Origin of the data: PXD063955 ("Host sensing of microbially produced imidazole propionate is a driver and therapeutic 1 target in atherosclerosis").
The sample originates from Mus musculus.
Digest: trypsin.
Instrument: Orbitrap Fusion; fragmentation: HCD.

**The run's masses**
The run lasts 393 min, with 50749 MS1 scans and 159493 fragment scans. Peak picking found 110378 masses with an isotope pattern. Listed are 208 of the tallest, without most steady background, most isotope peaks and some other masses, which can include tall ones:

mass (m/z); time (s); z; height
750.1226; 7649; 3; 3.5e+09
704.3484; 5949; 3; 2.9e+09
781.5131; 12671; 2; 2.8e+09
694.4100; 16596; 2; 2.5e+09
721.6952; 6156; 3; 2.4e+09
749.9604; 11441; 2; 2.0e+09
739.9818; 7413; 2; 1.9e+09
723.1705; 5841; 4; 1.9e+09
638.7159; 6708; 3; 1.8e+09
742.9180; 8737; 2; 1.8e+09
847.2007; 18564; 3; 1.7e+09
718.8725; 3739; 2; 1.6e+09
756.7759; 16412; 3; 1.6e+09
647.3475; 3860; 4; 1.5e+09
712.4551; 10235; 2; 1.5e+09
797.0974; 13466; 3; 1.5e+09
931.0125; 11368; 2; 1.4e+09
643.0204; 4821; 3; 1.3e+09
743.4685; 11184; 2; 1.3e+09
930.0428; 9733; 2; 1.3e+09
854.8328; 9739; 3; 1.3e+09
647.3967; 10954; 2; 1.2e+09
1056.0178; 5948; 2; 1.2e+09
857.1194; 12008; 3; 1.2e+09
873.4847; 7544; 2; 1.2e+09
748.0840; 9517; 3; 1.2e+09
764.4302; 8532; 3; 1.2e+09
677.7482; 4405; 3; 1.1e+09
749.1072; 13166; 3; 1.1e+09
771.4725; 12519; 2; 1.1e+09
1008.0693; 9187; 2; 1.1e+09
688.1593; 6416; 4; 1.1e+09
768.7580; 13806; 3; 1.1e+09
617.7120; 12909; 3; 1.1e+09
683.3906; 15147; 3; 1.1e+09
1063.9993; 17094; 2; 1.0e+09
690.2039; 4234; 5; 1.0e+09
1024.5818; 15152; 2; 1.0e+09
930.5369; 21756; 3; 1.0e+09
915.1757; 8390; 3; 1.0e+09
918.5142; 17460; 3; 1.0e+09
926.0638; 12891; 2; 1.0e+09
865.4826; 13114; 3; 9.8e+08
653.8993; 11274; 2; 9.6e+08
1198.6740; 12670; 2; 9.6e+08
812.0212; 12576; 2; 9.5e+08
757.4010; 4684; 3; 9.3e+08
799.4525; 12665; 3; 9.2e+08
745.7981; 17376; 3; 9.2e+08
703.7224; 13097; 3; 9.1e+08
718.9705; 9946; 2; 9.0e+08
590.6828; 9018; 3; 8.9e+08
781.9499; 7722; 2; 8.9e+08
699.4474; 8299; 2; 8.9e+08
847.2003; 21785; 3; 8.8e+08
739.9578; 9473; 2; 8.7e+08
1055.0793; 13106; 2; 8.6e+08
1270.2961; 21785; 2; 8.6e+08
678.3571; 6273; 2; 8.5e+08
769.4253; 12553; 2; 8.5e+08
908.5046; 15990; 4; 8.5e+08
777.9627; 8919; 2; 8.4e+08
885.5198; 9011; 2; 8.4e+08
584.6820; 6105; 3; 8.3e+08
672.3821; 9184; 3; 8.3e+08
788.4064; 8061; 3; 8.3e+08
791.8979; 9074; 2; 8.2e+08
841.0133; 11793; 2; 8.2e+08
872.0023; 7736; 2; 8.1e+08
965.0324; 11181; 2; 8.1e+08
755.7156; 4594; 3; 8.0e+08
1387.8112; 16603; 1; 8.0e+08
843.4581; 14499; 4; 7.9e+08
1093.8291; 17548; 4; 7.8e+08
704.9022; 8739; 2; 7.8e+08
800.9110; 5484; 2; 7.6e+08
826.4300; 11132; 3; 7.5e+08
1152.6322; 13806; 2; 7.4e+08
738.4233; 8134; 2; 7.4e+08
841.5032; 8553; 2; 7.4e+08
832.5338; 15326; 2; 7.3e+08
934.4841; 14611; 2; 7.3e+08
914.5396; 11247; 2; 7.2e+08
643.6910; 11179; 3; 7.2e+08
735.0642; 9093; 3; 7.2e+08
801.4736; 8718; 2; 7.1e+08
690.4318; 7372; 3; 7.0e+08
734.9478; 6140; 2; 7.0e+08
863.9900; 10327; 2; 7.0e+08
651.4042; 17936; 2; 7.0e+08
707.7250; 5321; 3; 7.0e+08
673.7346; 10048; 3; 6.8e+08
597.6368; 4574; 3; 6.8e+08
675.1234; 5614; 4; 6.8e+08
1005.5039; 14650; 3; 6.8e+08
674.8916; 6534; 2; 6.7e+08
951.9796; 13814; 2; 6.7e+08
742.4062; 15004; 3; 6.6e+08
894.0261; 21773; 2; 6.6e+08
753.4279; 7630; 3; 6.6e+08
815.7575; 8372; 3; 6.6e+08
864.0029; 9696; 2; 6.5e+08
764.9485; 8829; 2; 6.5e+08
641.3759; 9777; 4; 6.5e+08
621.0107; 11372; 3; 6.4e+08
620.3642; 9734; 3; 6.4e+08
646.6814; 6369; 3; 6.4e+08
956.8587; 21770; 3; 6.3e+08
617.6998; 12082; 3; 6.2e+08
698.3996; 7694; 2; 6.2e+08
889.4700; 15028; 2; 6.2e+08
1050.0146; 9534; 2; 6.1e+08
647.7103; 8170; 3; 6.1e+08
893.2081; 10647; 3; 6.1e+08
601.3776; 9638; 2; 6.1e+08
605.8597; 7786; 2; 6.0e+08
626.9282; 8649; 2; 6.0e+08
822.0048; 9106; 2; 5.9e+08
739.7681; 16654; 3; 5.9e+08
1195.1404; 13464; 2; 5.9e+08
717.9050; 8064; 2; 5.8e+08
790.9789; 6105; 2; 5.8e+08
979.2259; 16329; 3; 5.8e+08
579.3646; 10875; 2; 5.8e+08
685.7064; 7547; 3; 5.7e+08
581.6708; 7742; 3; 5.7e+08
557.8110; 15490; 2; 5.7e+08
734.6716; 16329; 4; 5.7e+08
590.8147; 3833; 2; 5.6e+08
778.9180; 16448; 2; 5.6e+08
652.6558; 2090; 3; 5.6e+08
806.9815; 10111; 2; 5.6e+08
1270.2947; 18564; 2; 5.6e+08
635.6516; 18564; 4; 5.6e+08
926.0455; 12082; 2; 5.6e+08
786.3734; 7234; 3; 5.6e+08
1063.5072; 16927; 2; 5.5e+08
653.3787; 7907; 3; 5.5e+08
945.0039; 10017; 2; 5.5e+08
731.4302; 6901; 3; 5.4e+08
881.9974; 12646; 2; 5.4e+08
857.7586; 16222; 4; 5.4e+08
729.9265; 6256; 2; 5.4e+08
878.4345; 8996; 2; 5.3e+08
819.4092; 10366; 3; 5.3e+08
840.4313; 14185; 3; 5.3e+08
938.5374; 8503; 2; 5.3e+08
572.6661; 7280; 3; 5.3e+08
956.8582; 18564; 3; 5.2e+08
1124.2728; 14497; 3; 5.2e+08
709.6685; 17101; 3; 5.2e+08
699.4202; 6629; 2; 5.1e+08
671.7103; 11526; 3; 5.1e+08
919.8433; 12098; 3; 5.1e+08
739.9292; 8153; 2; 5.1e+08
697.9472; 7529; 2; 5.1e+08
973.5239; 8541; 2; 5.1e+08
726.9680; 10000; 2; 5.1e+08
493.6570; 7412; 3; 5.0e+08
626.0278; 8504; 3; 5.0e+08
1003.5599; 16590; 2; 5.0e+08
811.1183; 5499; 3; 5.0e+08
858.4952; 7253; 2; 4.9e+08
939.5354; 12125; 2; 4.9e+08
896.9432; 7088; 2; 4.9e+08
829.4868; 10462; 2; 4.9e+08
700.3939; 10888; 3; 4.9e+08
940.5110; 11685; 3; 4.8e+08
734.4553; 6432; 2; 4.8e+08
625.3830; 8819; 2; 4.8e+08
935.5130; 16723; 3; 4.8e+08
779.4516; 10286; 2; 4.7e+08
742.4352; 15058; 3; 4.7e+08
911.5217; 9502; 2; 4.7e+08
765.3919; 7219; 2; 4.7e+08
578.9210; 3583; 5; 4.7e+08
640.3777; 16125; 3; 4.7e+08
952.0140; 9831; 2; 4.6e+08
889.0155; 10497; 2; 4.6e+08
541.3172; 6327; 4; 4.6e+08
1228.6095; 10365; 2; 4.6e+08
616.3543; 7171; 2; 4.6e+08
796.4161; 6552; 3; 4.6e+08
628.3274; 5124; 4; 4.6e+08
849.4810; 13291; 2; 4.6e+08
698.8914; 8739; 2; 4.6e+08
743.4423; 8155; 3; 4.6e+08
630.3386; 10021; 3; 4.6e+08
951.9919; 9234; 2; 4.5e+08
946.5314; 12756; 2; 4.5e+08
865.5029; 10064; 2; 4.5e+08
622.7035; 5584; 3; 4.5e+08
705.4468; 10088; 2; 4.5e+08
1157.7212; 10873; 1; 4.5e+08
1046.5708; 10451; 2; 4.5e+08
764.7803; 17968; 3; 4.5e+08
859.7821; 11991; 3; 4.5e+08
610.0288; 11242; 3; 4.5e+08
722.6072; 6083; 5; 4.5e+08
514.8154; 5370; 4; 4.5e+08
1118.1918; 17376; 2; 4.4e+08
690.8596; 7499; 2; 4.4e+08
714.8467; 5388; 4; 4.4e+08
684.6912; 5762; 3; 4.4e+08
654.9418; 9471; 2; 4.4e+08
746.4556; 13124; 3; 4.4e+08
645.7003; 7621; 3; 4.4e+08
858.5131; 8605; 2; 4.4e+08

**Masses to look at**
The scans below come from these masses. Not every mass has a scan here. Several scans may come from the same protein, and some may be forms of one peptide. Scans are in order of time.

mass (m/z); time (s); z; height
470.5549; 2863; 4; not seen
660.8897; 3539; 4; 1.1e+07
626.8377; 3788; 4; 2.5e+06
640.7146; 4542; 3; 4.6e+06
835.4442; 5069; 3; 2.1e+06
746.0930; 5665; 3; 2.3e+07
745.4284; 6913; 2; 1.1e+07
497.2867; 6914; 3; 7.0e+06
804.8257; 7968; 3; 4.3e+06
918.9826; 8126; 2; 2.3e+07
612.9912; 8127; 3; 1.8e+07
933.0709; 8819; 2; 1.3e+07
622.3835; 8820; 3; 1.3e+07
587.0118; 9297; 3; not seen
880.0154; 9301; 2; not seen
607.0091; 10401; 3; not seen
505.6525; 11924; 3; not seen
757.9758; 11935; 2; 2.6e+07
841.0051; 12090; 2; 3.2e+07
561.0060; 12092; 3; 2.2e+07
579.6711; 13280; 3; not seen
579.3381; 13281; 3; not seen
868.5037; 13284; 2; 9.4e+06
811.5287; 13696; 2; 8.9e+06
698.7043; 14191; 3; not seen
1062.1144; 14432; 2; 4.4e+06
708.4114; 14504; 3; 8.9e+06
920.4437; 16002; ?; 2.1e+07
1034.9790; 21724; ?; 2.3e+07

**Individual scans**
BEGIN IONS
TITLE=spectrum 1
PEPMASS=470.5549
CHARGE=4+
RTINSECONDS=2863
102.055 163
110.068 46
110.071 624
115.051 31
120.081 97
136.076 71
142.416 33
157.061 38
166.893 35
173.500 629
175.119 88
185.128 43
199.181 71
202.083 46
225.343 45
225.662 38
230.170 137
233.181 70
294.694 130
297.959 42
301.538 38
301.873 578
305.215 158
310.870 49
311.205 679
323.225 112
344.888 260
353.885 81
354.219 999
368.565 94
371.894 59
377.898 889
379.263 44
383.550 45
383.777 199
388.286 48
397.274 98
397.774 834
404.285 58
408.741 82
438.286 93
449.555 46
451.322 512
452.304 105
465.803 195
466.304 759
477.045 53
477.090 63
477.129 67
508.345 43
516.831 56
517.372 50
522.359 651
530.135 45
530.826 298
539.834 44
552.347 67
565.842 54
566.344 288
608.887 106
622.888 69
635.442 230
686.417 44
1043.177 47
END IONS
Peptide candidates:
* (tmtpro)-GK(tmtpro)HEALLAK(tmtpro), probability 99%
Protein: Structural maintenance of chromosomes protein 2 (Smc2, Q8CG48)
Fragment ions: 102.055 = Imm-E, 110.071 = Imm-H, 185.128 = internal AL, 305.215 = tag ion, 311.205 = b3^3+, 354.219 = b4^3+, 377.898 = b5^3+, 397.774 = b2^2+, 451.322 = y1, 465.803 = y6-18^2+, 466.304 = b3^2+, 522.359 = y2, 530.826 = b4^2+, 566.344 = b5^2+, 622.888 = b6^2+, 635.442 = y3

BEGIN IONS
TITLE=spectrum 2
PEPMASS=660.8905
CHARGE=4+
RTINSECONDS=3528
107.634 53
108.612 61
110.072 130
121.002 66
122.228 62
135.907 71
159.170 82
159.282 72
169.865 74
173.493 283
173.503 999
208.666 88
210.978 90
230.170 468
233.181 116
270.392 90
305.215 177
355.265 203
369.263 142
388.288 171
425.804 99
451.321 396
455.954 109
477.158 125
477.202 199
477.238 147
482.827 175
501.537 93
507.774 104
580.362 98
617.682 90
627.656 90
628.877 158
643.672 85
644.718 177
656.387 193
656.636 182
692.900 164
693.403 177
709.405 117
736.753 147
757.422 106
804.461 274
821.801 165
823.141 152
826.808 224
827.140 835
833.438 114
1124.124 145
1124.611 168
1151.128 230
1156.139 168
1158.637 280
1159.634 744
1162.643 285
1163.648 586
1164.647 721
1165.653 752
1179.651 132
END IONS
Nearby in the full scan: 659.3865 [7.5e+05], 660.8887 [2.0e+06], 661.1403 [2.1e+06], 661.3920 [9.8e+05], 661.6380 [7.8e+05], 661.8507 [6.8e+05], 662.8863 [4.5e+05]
Peptide candidates:
* (tmtpro)-K(tmtpro)LNYEENK(tmtpro)EEK(tmtpro), probability 99%
Protein: Structural maintenance of chromosomes protein 2 (Smc2, Q8CG48)
Fragment ions: 305.215 = tag ion, 369.263 = b1^2+, 425.804 = b2^2+, 451.321 = y1, 482.827 = b3^2+, 580.362 = y2, 628.877 = b5^2+, 644.718 = b8^3+, 656.387 = parent-18^4+, 656.636 = parent-17^4+, 692.900 = y6^2+, 693.403 = b6^2+, 709.405 = y3, 757.422 = y7^2+

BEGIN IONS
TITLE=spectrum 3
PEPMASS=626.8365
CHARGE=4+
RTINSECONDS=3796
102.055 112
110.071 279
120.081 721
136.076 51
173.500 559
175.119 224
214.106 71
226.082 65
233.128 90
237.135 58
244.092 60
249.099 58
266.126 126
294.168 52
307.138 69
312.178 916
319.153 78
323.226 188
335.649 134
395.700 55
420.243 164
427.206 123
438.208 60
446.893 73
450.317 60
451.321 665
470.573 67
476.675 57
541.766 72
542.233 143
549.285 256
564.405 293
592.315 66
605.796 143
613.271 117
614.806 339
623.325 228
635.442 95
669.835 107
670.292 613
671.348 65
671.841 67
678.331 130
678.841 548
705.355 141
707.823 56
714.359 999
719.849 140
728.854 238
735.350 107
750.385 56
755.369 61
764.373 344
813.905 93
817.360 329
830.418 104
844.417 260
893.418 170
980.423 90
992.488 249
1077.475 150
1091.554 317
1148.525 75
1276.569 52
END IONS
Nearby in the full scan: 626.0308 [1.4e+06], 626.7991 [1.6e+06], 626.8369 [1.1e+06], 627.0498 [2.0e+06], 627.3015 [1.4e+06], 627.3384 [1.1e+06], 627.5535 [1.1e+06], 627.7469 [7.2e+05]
Peptide candidates:
* (tmtpro)-EHASNEQQLDAVNEAIK(tmtpro), probability 99%
Protein: Structural maintenance of chromosomes protein 2 (Smc2, Q8CG48)
Fragment ions: 102.055 = Imm-E, 110.071 = Imm-H, 451.321 = y1, 541.766 = b7-18^2+, 564.405 = y2, 605.796 = b8-18^2+, 635.442 = y3, 719.849 = b10-18^2+, 728.854 = b10^2+, 755.369 = b11-18^2+, 764.373 = b11^2+, 813.905 = b12^2+

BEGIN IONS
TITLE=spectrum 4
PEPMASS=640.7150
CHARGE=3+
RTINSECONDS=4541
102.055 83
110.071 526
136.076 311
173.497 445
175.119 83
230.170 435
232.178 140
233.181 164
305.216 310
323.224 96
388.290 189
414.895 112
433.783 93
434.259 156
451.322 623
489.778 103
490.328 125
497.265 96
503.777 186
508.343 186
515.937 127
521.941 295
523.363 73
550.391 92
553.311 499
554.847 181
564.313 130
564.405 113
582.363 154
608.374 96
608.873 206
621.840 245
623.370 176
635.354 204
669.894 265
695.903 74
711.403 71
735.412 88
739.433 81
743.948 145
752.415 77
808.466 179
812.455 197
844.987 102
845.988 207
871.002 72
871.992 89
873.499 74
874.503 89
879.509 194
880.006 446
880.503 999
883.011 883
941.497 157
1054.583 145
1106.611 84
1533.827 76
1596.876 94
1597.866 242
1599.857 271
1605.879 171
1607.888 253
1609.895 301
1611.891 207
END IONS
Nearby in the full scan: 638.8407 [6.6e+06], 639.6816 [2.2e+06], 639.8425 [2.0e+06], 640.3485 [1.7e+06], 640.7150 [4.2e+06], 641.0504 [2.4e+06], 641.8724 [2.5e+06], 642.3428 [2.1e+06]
Peptide candidates:
* (tmtpro)-EK(tmtpro)LETEMK(tmtpro), probability 99%
Protein: Structural maintenance of chromosomes protein 2 (Smc2, Q8CG48)
Fragment ions: 102.055 = Imm-E, 305.216 = tag ion, 433.783 = b2^2+, 434.259 = b1, 451.322 = y1, 490.328 = b3^2+, 554.847 = b4^2+, 582.363 = y2, 669.894 = b6^2+, 711.403 = y3, 735.412 = b7^2+, 743.948 = y7^2+, 812.455 = y4, 941.497 = y5, 1054.583 = y6

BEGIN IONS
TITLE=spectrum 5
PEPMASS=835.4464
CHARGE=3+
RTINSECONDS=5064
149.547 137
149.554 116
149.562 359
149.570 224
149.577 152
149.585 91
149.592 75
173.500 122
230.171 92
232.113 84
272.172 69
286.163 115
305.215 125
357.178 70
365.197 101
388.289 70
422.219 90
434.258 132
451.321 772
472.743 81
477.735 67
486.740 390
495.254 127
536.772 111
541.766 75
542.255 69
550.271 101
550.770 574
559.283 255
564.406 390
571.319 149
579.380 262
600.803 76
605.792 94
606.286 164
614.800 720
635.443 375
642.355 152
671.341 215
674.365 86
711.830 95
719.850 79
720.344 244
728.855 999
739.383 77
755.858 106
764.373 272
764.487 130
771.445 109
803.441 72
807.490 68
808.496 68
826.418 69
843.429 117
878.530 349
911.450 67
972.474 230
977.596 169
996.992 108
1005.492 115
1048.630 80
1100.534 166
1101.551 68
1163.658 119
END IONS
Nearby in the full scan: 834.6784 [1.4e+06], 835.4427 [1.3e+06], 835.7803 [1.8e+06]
Same neutral mass as scan 3, at another charge, but 21 min later. Shared peaks include that scan's b10^2+, b11^2+, y1, y2 and y3.
Peptide candidates:
* (tmtpro)-EHASNEQQLDAVNEAIK(tmtpro), probability 99%
Protein: Structural maintenance of chromosomes protein 2 (Smc2, Q8CG48)
Fragment ions: 286.163 = b2^2+, 305.215 = tag ion, 357.178 = internal QLD, 365.197 = b4^2+, 422.219 = b5^2+, 434.258 = b1, 451.321 = y1, 477.735 = b6-18^2+, 486.740 = b6^2+, 541.766 = b7-18^2+, 542.255 = b7-17^2+, 550.770 = b7^2+, 564.406 = y2, 571.319 = b2, 605.792 = b8-18^2+, 606.286 = b8-17^2+, 614.800 = b8^2+, 635.443 = y3, 642.355 = b3, 671.341 = b9^2+, 719.850 = b10-18^2+, 720.344 = b10-17^2+, 728.855 = b10^2+, 755.858 = b11-17^2+, 764.373 = b11^2+, 764.487 = y4, 843.429 = b5, 878.530 = y5, 972.474 = b6, 977.596 = y6, 1048.630 = y7, 1100.534 = b7, 1163.658 = y8

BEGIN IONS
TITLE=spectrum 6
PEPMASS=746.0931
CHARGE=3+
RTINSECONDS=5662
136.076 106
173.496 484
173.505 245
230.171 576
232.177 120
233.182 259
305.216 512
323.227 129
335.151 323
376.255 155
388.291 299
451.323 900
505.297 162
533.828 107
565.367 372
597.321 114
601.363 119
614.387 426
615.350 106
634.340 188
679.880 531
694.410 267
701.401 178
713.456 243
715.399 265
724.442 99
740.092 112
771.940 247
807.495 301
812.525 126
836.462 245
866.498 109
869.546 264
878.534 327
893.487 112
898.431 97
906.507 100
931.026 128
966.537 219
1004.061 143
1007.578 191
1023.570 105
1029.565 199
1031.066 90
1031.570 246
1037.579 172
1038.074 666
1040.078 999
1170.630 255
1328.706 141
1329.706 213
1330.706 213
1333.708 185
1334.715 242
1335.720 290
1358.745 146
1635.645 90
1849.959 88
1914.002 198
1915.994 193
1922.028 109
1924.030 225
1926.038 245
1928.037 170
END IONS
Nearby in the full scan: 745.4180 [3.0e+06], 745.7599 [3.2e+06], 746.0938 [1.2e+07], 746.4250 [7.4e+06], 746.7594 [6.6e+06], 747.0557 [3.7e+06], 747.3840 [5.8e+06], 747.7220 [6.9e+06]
Peptide candidates:
* (tmtpro)-AEEK(tmtpro)YEALENK(tmtpro), probability 99%
Protein: Structural maintenance of chromosomes protein 2 (Smc2, Q8CG48)
Fragment ions: 136.076 = Imm-Y, 305.216 = tag ion, 376.255 = b1, 451.323 = y1, 505.297 = b2, 533.828 = b4^2+, 565.367 = y2, 634.340 = b3, 679.880 = b6^2+, 694.410 = y3, 715.399 = b7^2+, 740.092 = parent-18^3+, 771.940 = b8^2+, 807.495 = y4, 836.462 = b9^2+, 866.498 = y9^2+, 878.534 = y5, 893.487 = b10^2+, 931.026 = y10^2+, 1007.578 = y6, 1170.630 = y7, 1358.745 = b6

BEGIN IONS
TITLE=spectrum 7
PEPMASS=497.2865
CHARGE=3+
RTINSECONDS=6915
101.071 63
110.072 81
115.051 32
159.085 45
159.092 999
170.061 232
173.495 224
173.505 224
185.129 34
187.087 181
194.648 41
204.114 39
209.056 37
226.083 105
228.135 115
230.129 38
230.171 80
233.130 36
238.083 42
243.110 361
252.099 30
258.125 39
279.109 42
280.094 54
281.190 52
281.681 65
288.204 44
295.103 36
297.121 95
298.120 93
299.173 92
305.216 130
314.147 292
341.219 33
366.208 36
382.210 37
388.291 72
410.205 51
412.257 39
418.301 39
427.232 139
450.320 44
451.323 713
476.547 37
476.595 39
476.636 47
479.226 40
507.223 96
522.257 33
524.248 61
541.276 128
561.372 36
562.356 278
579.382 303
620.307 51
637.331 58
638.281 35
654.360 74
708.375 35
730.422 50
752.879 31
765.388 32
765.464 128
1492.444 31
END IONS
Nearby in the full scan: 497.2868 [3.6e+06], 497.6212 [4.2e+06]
Peptide candidates:
* NQALNIAWQK(tmtpro), probability 99%
Protein: Structural maintenance of chromosomes protein 2 (Smc2, Q8CG48)
Fragment ions: 101.071 = Imm-Q, 159.092 = Imm-W, 185.129 = internal AL, 226.083 = b2-17, 228.135 = internal LN, 230.129 = internal AW-28, 243.110 = b2, 258.125 = internal AW, 281.681 = y2-17^2+, 297.121 = b3-17, 299.173 = internal ALN, 305.216 = tag ion, 314.147 = b3, 341.219 = internal LNI, 410.205 = b4-17, 412.257 = internal ALNI, 427.232 = b4, 451.323 = y1, 524.248 = b5-17, 541.276 = b5, 561.372 = y2-18, 562.356 = y2-17, 579.382 = y2, 637.331 = b6-17, 654.360 = b6, 708.375 = b7-17, 765.464 = y3

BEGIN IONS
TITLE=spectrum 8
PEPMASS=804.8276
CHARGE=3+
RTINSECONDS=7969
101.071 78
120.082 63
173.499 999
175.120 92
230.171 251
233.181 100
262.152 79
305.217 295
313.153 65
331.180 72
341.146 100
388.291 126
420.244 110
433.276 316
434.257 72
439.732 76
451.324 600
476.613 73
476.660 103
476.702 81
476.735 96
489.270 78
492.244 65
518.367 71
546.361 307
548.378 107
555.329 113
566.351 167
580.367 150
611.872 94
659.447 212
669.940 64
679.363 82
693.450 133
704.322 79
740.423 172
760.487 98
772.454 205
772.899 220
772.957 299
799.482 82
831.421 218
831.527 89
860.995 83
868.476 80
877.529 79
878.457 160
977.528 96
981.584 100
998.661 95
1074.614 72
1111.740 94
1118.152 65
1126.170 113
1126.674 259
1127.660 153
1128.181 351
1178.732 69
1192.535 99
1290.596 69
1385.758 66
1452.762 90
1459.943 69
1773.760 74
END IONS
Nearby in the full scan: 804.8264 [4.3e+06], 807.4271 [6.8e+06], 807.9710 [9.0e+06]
Peptide candidates:
* (tmtpro)-QIITAQDNIIK(tmtpro)DK(tmtpro), probability 99%
Protein: Structural maintenance of chromosomes protein 2 (Smc2, Q8CG48)
Fragment ions: 101.071 = Imm-Q, 305.217 = tag ion, 433.276 = b1, 451.324 = y1, 518.367 = a2, 546.361 = b2, 566.351 = y2, 659.447 = b3, 669.940 = y6^2+, 760.487 = b4, 831.527 = b5, 877.529 = y10^2+, 981.584 = b12^2+, 998.661 = y3, 1074.614 = b7, 1111.740 = y4

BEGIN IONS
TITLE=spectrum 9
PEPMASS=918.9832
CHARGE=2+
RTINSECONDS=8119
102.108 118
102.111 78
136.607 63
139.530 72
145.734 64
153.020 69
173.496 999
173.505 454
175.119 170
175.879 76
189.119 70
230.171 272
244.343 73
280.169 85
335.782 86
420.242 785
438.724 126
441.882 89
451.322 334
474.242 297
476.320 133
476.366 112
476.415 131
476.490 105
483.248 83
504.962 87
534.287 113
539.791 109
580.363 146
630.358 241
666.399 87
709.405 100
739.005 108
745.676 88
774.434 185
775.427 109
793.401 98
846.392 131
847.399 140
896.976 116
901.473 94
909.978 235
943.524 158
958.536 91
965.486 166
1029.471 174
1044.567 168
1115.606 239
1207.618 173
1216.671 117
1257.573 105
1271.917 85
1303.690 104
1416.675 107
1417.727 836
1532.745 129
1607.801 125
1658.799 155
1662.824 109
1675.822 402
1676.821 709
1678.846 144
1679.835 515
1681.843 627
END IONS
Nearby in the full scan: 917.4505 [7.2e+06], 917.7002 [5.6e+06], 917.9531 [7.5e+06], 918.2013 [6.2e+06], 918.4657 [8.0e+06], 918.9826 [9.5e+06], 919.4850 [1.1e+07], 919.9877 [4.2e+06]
Peptide candidates:
* (tmtpro)-DNSTATALEVVAGER, probability 99%
Protein: Structural maintenance of chromosomes protein 2 (Smc2, Q8CG48)
Fragment ions: 175.119 = y1, 420.242 = b1, 534.287 = b2, 630.358 = y6, 793.401 = b5, 909.978 = parent-18^2+, 943.524 = y9, 965.486 = b7, 1044.567 = y10, 1115.606 = y11, 1207.618 = b9, 1216.671 = y12, 1303.690 = y13, 1417.727 = y14

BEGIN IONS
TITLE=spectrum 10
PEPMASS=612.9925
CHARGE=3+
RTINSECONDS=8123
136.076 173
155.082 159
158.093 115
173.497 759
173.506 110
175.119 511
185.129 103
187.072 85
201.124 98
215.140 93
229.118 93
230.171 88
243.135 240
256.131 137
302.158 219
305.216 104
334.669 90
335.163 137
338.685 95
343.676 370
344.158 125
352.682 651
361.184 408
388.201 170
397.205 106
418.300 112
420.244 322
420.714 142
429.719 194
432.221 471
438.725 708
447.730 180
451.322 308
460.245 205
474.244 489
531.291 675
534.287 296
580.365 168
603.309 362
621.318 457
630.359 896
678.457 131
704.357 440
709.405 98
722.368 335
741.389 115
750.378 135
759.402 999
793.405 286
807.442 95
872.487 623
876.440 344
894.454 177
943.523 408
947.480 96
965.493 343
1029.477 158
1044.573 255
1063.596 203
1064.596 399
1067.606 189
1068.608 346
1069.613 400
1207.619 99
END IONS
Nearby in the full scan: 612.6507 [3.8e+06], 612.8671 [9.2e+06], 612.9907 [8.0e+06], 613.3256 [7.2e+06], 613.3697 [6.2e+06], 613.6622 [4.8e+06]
The same neutral mass as scan 9, in a different charge state and at about the same time. Shared peaks include scan 9's b2, b5, b7, b9, y1, y6, y9 and y10.
Peptide candidates:
* (tmtpro)-DNSTATALEVVAGER, probability 99%
Protein: Structural maintenance of chromosomes protein 2 (Smc2, Q8CG48)
Fragment ions: 158.093 = y1-17, 175.119 = y1, 185.129 = internal AL, 187.072 = internal GE, 201.124 = internal EV-28, 215.140 = internal LE-28, 229.118 = internal EV, 243.135 = internal LE, 305.216 = tag ion, 344.158 = y3-17, 361.184 = y3, 420.244 = b1, 432.221 = y4, 531.291 = y5, 534.287 = b2, 603.309 = b3-18, 621.318 = b3, 630.359 = y6, 704.357 = b4-18, 722.368 = b4, 741.389 = y7-18, 759.402 = y7, 793.405 = b5, 872.487 = y8, 876.440 = b6-18, 894.454 = b6, 943.523 = y9, 947.480 = b7-18, 965.493 = b7, 1044.573 = y10, 1207.619 = b9

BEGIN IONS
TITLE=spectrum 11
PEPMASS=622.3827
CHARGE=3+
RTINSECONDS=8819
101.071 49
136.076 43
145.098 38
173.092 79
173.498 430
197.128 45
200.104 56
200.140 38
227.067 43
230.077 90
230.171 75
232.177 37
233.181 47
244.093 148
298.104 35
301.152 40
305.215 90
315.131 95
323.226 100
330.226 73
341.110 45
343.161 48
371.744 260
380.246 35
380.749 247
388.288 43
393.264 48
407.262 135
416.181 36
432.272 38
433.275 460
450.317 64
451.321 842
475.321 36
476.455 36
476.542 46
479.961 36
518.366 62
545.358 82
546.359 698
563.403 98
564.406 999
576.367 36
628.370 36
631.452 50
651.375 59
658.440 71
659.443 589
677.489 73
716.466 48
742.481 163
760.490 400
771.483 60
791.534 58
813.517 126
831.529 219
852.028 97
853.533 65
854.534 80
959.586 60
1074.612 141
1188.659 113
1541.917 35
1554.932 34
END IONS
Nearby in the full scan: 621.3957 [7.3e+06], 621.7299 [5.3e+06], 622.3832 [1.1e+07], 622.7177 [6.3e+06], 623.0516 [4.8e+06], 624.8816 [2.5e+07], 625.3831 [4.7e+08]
Compared with scan 8, this peptide measures about 547.33 Da lighter. The peaks in common include that scan's b1, b2, b3, b4, b5, b7 and y1. Shifted by that mass: that scan's y4 to 564.406 (y2 here).
Peptide candidates:
* (tmtpro)-QIITAQDNIIK(tmtpro), probability 99%
Protein: Structural maintenance of chromosomes protein 2 (Smc2, Q8CG48)
Fragment ions: 101.071 = Imm-Q, 145.098 = internal TA-28, 173.092 = internal TA, 200.104 = internal AQ, 230.077 = internal DN, 244.093 = internal QD, 301.152 = internal TAQ, 305.215 = tag ion, 315.131 = internal AQD, 343.161 = internal DNI, 416.181 = internal TAQD, 433.275 = b1, 451.321 = y1, 518.366 = a2, 546.359 = b2, 564.406 = y2, 631.452 = a3, 659.443 = b3, 677.489 = y3, 742.481 = b4-18, 760.490 = b4, 791.534 = y4, 813.517 = b5-18, 831.529 = b5, 959.586 = b6, 1074.612 = b7, 1188.659 = b8

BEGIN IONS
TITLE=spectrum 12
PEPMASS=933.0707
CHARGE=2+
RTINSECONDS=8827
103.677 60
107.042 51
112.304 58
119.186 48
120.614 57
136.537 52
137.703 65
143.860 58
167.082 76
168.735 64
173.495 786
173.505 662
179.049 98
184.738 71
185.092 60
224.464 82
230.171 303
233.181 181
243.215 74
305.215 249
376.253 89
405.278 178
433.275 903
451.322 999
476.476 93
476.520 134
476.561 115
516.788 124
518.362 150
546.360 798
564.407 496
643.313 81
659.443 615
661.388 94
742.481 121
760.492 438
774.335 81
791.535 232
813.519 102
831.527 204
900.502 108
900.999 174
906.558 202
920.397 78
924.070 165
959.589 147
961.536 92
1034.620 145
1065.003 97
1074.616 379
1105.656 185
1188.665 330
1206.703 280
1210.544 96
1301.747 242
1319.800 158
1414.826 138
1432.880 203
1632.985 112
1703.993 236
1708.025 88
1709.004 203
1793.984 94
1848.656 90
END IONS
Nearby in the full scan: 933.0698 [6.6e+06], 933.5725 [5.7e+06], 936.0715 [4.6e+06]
The same neutral mass as scan 11, at another charge and at about the same time. Recurring here: scan 11's b4, b5, b6, b7, b8, y1, y2 and y4.
Peptide candidates:
* (tmtpro)-QIITAQDNIIK(tmtpro), probability 99%
Protein: Structural maintenance of chromosomes protein 2 (Smc2, Q8CG48)
Fragment ions: 305.215 = tag ion, 405.278 = a1, 433.275 = b1, 451.322 = y1, 518.362 = a2, 546.360 = b2, 564.407 = y2, 659.443 = b3, 742.481 = b4-18, 760.492 = b4, 791.535 = y4, 813.519 = b5-18, 831.527 = b5, 906.558 = y5, 924.070 = parent-18^2+, 959.589 = b6, 1034.620 = y6, 1074.616 = b7, 1105.656 = y7, 1188.665 = b8, 1206.703 = y8, 1301.747 = b9, 1319.800 = y9, 1414.826 = b10, 1432.880 = y10

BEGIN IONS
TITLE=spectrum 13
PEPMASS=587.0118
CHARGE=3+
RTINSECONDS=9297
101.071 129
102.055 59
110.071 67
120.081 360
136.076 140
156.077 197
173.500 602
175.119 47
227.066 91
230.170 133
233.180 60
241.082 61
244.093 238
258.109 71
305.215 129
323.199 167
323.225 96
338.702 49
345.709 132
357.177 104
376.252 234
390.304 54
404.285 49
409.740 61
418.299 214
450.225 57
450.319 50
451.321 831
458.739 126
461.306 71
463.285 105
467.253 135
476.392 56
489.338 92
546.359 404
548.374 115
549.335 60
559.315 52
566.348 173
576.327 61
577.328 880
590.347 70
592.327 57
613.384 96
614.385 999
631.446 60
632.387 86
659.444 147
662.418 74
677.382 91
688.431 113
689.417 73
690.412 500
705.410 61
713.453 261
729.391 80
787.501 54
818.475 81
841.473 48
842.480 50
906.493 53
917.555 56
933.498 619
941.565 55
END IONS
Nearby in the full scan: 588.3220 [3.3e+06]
Peptide candidates:
* (tmtpro)-ASNLQDLVYK(tmtpro), probability 99%
Protein: Structural maintenance of chromosomes protein 2 (Smc2, Q8CG48)
Fragment ions: 101.071 = Imm-Q, 136.076 = Imm-Y, 244.093 = internal QD, 305.215 = tag ion, 357.177 = internal LQD, 376.252 = b1, 451.321 = y1, 463.285 = b2, 549.335 = a3, 559.315 = b3-18, 577.328 = b3, 614.385 = y2, 662.418 = a4, 690.412 = b4, 713.453 = y3, 818.475 = b5, 933.498 = b6, 941.565 = y5

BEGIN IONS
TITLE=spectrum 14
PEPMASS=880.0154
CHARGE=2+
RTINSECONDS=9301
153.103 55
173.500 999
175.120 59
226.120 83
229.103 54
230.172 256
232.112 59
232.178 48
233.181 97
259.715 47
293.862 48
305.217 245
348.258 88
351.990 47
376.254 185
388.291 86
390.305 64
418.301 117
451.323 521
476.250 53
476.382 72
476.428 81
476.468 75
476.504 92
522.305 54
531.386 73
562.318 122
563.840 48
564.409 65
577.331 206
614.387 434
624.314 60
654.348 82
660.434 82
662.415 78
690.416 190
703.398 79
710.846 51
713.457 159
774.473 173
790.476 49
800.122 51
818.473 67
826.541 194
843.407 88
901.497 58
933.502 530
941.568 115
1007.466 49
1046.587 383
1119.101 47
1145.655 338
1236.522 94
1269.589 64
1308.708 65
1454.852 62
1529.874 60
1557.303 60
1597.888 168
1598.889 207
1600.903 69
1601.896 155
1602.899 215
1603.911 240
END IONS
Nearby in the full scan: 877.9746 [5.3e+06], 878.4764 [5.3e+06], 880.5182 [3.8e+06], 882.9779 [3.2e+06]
The same neutral mass as scan 13, in a different charge state and at about the same time. Shared peaks include scan 13's b3, b4, b5, b6, y1, y2, y3 and y5.
Peptide candidates:
* (tmtpro)-ASNLQDLVYK(tmtpro), probability 99%
Protein: Structural maintenance of chromosomes protein 2 (Smc2, Q8CG48)
Fragment ions: 305.217 = tag ion, 348.258 = a1, 376.254 = b1, 451.323 = y1, 577.331 = b3, 614.387 = y2, 662.415 = a4, 690.416 = b4, 713.457 = y3, 790.476 = a5, 818.473 = b5, 826.541 = y4, 933.502 = b6, 941.568 = y5, 1046.587 = b7, 1145.655 = b8, 1308.708 = b9

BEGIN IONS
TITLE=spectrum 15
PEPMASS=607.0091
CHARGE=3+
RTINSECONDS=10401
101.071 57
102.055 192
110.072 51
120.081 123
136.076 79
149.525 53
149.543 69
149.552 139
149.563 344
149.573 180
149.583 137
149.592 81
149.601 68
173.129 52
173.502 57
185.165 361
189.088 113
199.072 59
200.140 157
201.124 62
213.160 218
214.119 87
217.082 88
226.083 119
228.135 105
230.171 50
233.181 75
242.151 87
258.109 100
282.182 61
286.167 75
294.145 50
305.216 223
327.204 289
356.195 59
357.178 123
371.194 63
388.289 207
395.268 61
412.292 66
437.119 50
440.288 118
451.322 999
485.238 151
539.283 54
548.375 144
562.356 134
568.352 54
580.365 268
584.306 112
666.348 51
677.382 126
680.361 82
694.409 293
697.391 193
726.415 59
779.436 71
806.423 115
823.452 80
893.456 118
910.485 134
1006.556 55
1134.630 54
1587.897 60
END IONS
Peptide candidates:
* IVNLQEVLSENEK(tmtpro), probability 99%
Protein: Structural maintenance of chromosomes protein 2 (Smc2, Q8CG48)
Fragment ions: 101.071 = Imm-Q, 102.055 = Imm-E, 173.129 = internal LS-28, 185.165 = a2, 189.088 = internal SE-28, 199.072 = internal SE-18, 200.140 = internal NL-28, 201.124 = internal LS, 213.160 = b2, 214.119 = internal VN, 217.082 = internal SE, 228.135 = internal NL, 242.151 = internal LQ, 258.109 = internal QE, 305.216 = tag ion, 327.204 = b3, 356.195 = internal NLQ, 357.178 = internal QEV, 371.194 = internal LQE, 412.292 = a4, 440.288 = b4, 451.322 = y1, 485.238 = internal NLQE, 562.356 = y2-18, 568.352 = b5, 580.365 = y2, 677.382 = y3-17, 680.361 = b6-17, 694.409 = y3, 697.391 = b6, 779.436 = b7-17, 806.423 = y4-17, 823.452 = y4, 893.456 = y5-17, 910.485 = y5

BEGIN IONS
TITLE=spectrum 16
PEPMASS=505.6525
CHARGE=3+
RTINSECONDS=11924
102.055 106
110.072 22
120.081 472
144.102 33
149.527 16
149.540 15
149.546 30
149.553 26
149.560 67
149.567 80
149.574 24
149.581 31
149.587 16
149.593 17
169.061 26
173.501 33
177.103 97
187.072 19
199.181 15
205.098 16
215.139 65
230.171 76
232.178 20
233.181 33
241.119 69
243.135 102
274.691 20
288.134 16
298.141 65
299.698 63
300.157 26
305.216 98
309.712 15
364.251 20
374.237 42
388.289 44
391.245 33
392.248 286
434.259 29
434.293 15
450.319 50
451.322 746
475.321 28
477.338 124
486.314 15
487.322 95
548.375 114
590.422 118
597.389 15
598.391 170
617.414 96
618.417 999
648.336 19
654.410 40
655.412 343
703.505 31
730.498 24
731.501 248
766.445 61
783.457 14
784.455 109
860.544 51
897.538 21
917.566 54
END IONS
Peptide candidates:
* (tmtpro)-SIILEGFK(tmtpro), probability 99%
Protein: Structural maintenance of chromosomes protein 2 (Smc2, Q8CG48)
Fragment ions: 102.055 = Imm-E, 120.081 = Imm-F, 169.061 = internal EG-18, 177.103 = internal GF-28, 187.072 = internal EG, 205.098 = internal GF, 215.139 = internal LE-28, 243.135 = internal LE, 299.698 = y2^2+, 300.157 = internal LEG, 305.216 = tag ion, 364.251 = a1, 392.248 = b1, 434.293 = y1-17, 451.322 = y1, 477.338 = a2, 487.322 = b2-18, 590.422 = a3, 598.391 = y2, 618.417 = b3, 655.412 = y3, 703.505 = a4, 731.501 = b4, 766.445 = y4-18, 784.455 = y4, 860.544 = b5, 897.538 = y5, 917.566 = b6

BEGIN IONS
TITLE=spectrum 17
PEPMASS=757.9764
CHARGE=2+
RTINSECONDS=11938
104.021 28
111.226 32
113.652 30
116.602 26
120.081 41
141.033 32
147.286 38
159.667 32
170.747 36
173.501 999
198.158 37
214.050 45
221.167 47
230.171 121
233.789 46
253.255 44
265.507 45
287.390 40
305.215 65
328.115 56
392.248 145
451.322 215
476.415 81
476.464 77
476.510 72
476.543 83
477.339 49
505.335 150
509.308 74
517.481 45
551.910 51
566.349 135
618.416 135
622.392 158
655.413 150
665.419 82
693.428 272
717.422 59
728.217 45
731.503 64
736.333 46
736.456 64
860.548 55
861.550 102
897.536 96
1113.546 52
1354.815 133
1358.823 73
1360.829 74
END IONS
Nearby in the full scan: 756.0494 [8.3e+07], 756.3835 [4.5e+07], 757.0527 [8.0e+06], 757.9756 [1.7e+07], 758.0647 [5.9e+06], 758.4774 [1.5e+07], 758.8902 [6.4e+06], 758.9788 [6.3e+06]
Same neutral mass as scan 16, in a different charge state and at about the same time. Shared peaks include scan 16's b1, b3, b4, b5, y1, y3 and y5.
Peptide candidates:
* (tmtpro)-SIILEGFK(tmtpro), probability 99%
Protein: Structural maintenance of chromosomes protein 2 (Smc2, Q8CG48)
Fragment ions: 120.081 = Imm-F, 305.215 = tag ion, 392.248 = b1, 451.322 = y1, 477.339 = a2, 505.335 = b2, 618.416 = b3, 655.413 = y3, 731.503 = b4, 860.548 = b5, 897.536 = y5

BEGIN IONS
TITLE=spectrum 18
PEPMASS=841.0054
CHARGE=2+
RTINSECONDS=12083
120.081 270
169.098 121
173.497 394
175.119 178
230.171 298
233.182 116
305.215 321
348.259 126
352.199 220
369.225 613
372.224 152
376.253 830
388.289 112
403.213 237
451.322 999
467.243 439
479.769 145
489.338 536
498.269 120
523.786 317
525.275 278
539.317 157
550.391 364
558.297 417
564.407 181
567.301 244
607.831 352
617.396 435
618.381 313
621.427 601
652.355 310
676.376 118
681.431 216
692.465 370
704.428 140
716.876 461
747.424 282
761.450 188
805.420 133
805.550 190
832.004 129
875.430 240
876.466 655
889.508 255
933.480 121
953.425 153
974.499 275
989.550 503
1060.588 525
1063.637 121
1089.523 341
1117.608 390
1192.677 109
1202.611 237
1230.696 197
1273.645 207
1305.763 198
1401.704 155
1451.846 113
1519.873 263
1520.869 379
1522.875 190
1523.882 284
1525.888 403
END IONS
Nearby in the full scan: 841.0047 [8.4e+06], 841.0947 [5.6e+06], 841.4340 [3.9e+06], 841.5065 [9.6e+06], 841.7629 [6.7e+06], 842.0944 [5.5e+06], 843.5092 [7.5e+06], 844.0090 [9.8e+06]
Peptide candidates:
* (tmtpro)-ALEEELAGLK(tmtpro), probability 99%
Protein: Structural maintenance of chromosomes protein 2 (Smc2, Q8CG48)
Fragment ions: 305.215 = tag ion, 348.259 = a1, 376.253 = b1, 451.322 = y1, 489.338 = b2, 564.407 = y2, 618.381 = b3, 621.427 = y3, 692.465 = y4, 747.424 = b4, 805.550 = y5, 832.004 = parent-18^2+, 876.466 = b5, 989.550 = b6, 1060.588 = b7, 1063.637 = y7, 1117.608 = b8, 1192.677 = y8, 1230.696 = b9, 1305.763 = y9
Likely also present: (tmtpro)-ALQSGQC(cam)AGAALDVFTEEPPR/3 at m/z 841.09, with 175.119 = y1, 369.225 = y3, 498.269 = y4, 617.396 = b3, 704.428 = b4, 761.450 = b5, 875.430 = y7, 889.508 = b6, 974.499 = y8, 1089.523 = y9, 1202.611 = y10, 1273.645 = y11, 1401.704 = y13

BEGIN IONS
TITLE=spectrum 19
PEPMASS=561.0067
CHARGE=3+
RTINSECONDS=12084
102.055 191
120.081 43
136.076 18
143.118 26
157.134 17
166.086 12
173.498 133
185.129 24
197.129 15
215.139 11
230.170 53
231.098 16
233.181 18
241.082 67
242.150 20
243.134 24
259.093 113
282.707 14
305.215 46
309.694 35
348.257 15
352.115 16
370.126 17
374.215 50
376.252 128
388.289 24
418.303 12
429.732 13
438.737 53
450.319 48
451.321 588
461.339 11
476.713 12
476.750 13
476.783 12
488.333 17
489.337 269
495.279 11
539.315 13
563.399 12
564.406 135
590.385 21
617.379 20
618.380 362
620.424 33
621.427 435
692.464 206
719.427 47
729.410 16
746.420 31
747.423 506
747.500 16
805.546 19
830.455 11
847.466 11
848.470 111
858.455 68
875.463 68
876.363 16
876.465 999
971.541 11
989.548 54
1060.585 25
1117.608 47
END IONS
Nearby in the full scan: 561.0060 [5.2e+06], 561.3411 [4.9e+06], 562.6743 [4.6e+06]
Same neutral mass as scan 18, at another charge and at about the same time. Shared peaks include scan 18's b6, b7, b8, y1, y2, y3, y4 and y5.
Peptide candidates:
* (tmtpro)-ALEEELAGLK(tmtpro), probability 99%
Protein: Structural maintenance of chromosomes protein 2 (Smc2, Q8CG48)
Fragment ions: 102.055 = Imm-E, 157.134 = internal LA-28, 185.129 = internal LA, 215.139 = internal LE-28, 231.098 = internal EE-28, 241.082 = internal EE-18, 242.150 = internal LAG, 243.134 = internal LE, 259.093 = internal EE, 282.707 = y2^2+, 305.215 = tag ion, 348.257 = a1, 376.252 = b1, 451.321 = y1, 461.339 = a2, 489.337 = b2, 564.406 = y2, 590.385 = a3, 618.380 = b3, 621.427 = y3, 692.464 = y4, 719.427 = a4, 729.410 = b4-18, 747.423 = b4, 805.546 = y5, 848.470 = a5, 858.455 = b5-18, 876.465 = b5, 971.541 = b6-18, 989.548 = b6, 1060.585 = b7, 1117.608 = b8

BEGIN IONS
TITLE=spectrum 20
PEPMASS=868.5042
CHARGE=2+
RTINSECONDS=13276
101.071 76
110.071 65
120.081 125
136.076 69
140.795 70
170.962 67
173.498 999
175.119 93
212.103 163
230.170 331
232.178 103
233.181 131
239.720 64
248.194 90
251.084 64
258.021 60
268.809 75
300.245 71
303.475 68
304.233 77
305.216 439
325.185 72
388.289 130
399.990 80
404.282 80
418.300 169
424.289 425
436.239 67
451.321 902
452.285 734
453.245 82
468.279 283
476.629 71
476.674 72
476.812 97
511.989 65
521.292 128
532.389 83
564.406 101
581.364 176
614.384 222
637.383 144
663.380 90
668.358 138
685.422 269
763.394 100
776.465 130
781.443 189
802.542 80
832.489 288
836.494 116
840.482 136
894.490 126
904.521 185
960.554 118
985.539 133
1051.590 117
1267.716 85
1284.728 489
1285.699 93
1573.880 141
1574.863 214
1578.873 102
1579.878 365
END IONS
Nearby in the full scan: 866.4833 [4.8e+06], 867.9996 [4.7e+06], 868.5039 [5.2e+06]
Peptide candidates:
* (tmtpro)-FPNLQFAYK(tmtpro), probability 99%
Protein: Structural maintenance of chromosomes protein 2 (Smc2, Q8CG48)
Fragment ions: 101.071 = Imm-Q, 120.081 = Imm-F, 136.076 = Imm-Y, 305.216 = tag ion, 325.185 = internal PNL, 424.289 = a1, 451.321 = y1, 452.285 = b1, 453.245 = internal PNLQ, 614.384 = y2, 663.380 = b3, 685.422 = y3, 776.465 = b4, 832.489 = y4, 904.521 = b5, 960.554 = y5, 1051.590 = b6, 1284.728 = y8, 1285.699 = b8

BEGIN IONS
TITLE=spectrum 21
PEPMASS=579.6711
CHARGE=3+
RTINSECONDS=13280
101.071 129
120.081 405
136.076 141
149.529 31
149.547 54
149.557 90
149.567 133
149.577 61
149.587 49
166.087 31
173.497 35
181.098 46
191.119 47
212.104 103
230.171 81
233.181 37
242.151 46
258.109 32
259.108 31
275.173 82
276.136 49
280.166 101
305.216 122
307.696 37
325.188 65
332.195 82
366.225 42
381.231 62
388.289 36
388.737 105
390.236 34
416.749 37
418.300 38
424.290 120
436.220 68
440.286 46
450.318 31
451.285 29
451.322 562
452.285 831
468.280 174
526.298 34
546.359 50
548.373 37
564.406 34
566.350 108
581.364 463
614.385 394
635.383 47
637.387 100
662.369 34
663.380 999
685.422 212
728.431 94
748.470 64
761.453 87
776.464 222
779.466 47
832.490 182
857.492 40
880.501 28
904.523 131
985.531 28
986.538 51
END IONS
Peptide candidates:
* (tmtpro)-FPNLQFAYK(tmtpro) via the M+1 peak, probability 99%
Protein: Structural maintenance of chromosomes protein 2 (Smc2, Q8CG48)
Fragment ions: 101.071 = Imm-Q, 120.081 = Imm-F, 136.076 = Imm-Y, 212.104 = internal PN, 242.151 = internal LQ, 276.136 = internal QF, 305.216 = tag ion, 307.696 = y2^2+, 325.188 = internal PNL, 416.749 = y4^2+, 424.290 = a1, 451.322 = y1, 452.285 = b1, 614.385 = y2, 635.383 = a3, 663.380 = b3, 685.422 = y3, 748.470 = a4, 776.464 = b4, 832.490 = y4, 904.523 = b5

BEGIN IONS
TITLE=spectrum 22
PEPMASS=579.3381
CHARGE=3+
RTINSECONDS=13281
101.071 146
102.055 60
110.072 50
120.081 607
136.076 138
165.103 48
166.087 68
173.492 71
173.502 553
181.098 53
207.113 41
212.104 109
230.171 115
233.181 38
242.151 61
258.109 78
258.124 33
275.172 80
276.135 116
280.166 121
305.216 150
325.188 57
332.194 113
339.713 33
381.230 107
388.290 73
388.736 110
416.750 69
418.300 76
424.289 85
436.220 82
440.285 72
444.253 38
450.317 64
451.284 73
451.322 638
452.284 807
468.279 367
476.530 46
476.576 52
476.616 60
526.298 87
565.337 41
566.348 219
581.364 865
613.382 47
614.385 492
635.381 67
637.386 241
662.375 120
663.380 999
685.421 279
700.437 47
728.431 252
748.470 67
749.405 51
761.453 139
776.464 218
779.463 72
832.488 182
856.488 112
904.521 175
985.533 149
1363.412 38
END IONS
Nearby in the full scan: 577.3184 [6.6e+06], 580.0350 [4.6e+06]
The same neutral mass as scan 20, in a different charge state and at about the same time. Shared peaks include that scan's b1, b3, b4, b5, y1, y2, y3 and y4.
Peptide candidates:
* (tmtpro)-FPNLQFAYK(tmtpro), probability 99%
Protein: Structural maintenance of chromosomes protein 2 (Smc2, Q8CG48)
Fragment ions: 101.071 = Imm-Q, 120.081 = Imm-F, 136.076 = Imm-Y, 212.104 = internal PN, 242.151 = internal LQ, 276.135 = internal QF, 305.216 = tag ion, 325.188 = internal PNL, 416.750 = y4^2+, 424.289 = a1, 451.322 = y1, 452.284 = b1, 614.385 = y2, 635.381 = a3, 663.380 = b3, 685.421 = y3, 748.470 = a4, 776.464 = b4, 832.488 = y4, 904.521 = b5

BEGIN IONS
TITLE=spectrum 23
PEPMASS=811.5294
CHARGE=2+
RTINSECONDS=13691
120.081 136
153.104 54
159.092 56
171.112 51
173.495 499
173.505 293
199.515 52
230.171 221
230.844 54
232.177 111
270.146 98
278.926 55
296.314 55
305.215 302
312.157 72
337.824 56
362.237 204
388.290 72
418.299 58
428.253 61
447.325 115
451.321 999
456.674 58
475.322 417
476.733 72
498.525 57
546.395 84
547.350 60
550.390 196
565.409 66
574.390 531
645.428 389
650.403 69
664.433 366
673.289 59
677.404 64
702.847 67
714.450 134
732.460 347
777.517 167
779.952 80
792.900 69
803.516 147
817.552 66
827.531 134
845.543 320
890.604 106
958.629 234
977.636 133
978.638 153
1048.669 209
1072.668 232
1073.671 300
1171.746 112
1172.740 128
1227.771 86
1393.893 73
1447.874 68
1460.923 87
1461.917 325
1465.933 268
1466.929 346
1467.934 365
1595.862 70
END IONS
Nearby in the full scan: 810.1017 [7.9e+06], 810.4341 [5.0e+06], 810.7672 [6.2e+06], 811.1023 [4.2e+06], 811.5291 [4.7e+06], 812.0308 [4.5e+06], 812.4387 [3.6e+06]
Peptide candidates:
* (tmtpro)-GLVASLINVK(tmtpro), probability 99%
Protein: Structural maintenance of chromosomes protein 2 (Smc2, Q8CG48)
Fragment ions: 171.112 = internal VA, 305.215 = tag ion, 362.237 = b1, 428.253 = internal SLIN, 447.325 = a2, 451.321 = y1, 475.322 = b2, 546.395 = a3, 550.390 = y2, 574.390 = b3, 645.428 = b4, 664.433 = y3, 714.450 = b5-18, 732.460 = b5, 777.517 = y4, 817.552 = a6, 827.531 = b6-18, 845.543 = b6, 890.604 = y5, 958.629 = b7, 977.636 = y6, 978.638 = y6 isotope, 1048.669 = y7, 1072.668 = b8, 1073.671 = b8 isotope, 1171.746 = b9, 1172.740 = b9 isotope

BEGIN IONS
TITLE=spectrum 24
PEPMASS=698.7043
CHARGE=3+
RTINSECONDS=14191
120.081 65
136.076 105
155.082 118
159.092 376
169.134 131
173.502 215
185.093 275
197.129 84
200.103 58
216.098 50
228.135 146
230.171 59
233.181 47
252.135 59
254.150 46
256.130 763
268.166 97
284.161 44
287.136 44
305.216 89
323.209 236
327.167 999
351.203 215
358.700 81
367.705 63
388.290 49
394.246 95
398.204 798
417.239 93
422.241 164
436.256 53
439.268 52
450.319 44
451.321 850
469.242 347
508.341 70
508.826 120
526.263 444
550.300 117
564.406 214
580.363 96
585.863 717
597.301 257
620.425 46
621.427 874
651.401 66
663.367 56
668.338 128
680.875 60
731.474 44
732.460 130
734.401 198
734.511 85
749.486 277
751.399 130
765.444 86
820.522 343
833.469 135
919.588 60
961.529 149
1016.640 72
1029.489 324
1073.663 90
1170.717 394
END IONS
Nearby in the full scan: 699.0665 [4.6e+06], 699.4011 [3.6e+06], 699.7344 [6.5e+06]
Peptide candidates:
* (tmtpro)-MLSDYDWINAEK(tmtpro) via the M+1 peak, probability 99%
Protein: Structural maintenance of chromosomes protein 2 (Smc2, Q8CG48)
Fragment ions: 136.076 = Imm-Y, 159.092 = Imm-W, 305.216 = tag ion, 436.256 = b1, 451.321 = y1, 580.363 = y2, 651.401 = y3, 751.399 = b4, 765.444 = y4, 1029.489 = b6

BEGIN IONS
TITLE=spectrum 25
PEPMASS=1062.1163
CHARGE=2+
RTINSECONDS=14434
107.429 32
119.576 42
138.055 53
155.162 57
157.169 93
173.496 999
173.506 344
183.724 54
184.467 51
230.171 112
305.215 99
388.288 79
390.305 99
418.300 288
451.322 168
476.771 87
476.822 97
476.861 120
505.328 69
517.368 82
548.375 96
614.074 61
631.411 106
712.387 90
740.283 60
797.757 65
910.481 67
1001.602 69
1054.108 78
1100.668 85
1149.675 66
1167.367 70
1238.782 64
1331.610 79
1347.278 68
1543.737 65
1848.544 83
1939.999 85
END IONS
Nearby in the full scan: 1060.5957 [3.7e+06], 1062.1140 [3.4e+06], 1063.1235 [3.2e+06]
Compared with scan 15, this peptide measures about 304.21 Da heavier. Recurring here: scan 15's y1 and y5. Moved by the same mass: that scan's b2 to 517.368, b3 to 631.411, b6 to 1001.602.
Peptide candidates:
* (tmtpro)-IVNLQEVLSENEK(tmtpro), probability 99%
Protein: Structural maintenance of chromosomes protein 2 (Smc2, Q8CG48)
Fragment ions: 305.215 = tag ion, 390.305 = a1, 418.300 = b1, 451.322 = y1, 517.368 = b2, 631.411 = b3, 910.481 = y5, 1001.602 = b6, 1100.668 = b7

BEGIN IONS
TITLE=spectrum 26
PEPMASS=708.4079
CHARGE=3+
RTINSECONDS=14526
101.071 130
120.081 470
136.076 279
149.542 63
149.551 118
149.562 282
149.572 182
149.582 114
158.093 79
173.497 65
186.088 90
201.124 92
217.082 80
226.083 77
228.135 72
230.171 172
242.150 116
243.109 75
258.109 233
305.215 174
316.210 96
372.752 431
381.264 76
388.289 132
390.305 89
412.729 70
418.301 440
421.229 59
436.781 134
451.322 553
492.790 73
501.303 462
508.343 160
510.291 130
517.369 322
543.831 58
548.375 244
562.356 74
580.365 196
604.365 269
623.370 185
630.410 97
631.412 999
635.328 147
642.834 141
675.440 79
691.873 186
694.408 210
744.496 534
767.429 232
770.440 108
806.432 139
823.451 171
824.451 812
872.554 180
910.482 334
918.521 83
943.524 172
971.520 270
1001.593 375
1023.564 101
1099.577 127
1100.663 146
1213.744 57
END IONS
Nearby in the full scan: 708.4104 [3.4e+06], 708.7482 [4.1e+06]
The same neutral mass as scan 25, in a different charge state, but 2 min later. Recurring here: that scan's b1, b2, b3, b6, b7, y1 and y5.
Peptide candidates:
* (tmtpro)-IVNLQEVLSENEK(tmtpro), probability 90%
Protein: Structural maintenance of chromosomes protein 2 (Smc2, Q8CG48)
Fragment ions: 101.071 = Imm-Q, 305.215 = tag ion, 390.305 = a1, 418.301 = b1, 451.322 = y1, 517.369 = b2, 562.356 = y2-18, 580.365 = y2, 631.412 = b3, 694.408 = y3, 744.496 = b4, 806.432 = y4-17, 823.451 = y4, 872.554 = b5, 910.482 = y5, 1001.593 = b6, 1023.564 = y6, 1100.663 = b7, 1213.744 = b8

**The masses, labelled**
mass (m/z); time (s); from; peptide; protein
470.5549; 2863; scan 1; (tmtpro)-GK(tmtpro)HEALLAK(tmtpro); Smc2
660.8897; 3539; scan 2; (tmtpro)-K(tmtpro)LNYEENK(tmtpro)EEK(tmtpro); Smc2
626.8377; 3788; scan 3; (tmtpro)-EHASNEQQLDAVNEAIK(tmtpro); Smc2
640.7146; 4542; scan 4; (tmtpro)-EK(tmtpro)LETEMK(tmtpro); Smc2
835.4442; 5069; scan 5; (tmtpro)-EHASNEQQLDAVNEAIK(tmtpro); Smc2
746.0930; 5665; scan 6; (tmtpro)-AEEK(tmtpro)YEALENK(tmtpro); Smc2
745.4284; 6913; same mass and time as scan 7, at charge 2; NQALNIAWQK(tmtpro); Smc2
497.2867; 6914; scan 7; NQALNIAWQK(tmtpro); Smc2
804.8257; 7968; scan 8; (tmtpro)-QIITAQDNIIK(tmtpro)DK(tmtpro); Smc2
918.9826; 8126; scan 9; (tmtpro)-DNSTATALEVVAGER; Smc2
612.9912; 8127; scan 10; (tmtpro)-DNSTATALEVVAGER; Smc2
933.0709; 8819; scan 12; (tmtpro)-QIITAQDNIIK(tmtpro); Smc2
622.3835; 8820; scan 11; (tmtpro)-QIITAQDNIIK(tmtpro); Smc2
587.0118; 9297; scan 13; (tmtpro)-ASNLQDLVYK(tmtpro); Smc2
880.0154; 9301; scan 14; (tmtpro)-ASNLQDLVYK(tmtpro); Smc2
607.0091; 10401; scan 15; IVNLQEVLSENEK(tmtpro); Smc2
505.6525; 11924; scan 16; (tmtpro)-SIILEGFK(tmtpro); Smc2
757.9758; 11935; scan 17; (tmtpro)-SIILEGFK(tmtpro); Smc2
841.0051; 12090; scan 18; (tmtpro)-ALEEELAGLK(tmtpro); Smc2
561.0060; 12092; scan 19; (tmtpro)-ALEEELAGLK(tmtpro); Smc2
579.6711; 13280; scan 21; (tmtpro)-FPNLQFAYK(tmtpro) via the M+1 peak; Smc2
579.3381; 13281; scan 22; (tmtpro)-FPNLQFAYK(tmtpro); Smc2
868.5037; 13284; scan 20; (tmtpro)-FPNLQFAYK(tmtpro); Smc2
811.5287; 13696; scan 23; (tmtpro)-GLVASLINVK(tmtpro); Smc2
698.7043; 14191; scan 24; (tmtpro)-MLSDYDWINAEK(tmtpro) via the M+1 peak; Smc2
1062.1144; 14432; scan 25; (tmtpro)-IVNLQEVLSENEK(tmtpro); Smc2
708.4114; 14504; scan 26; (tmtpro)-IVNLQEVLSENEK(tmtpro); Smc2
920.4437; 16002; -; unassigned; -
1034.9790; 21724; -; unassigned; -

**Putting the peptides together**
- Scans 1, 2, 3, 4, 5, 6, 7, 8, 9, 10, 11, 12, 13, 14, 15, 16, 17, 18, 19, 20, 21, 22, 23, 24, 25 and 26: 16 peptides of Structural maintenance of chromosomes protein 2 (Smc2, Q8CG48). These scans cover residues 5-12, 59-68, 260-272, 459-477, 494-511, 524-548, 697-706, 769-779, 832-848, 880-892, 934-945 and 1027-1036 of its 1191 residues.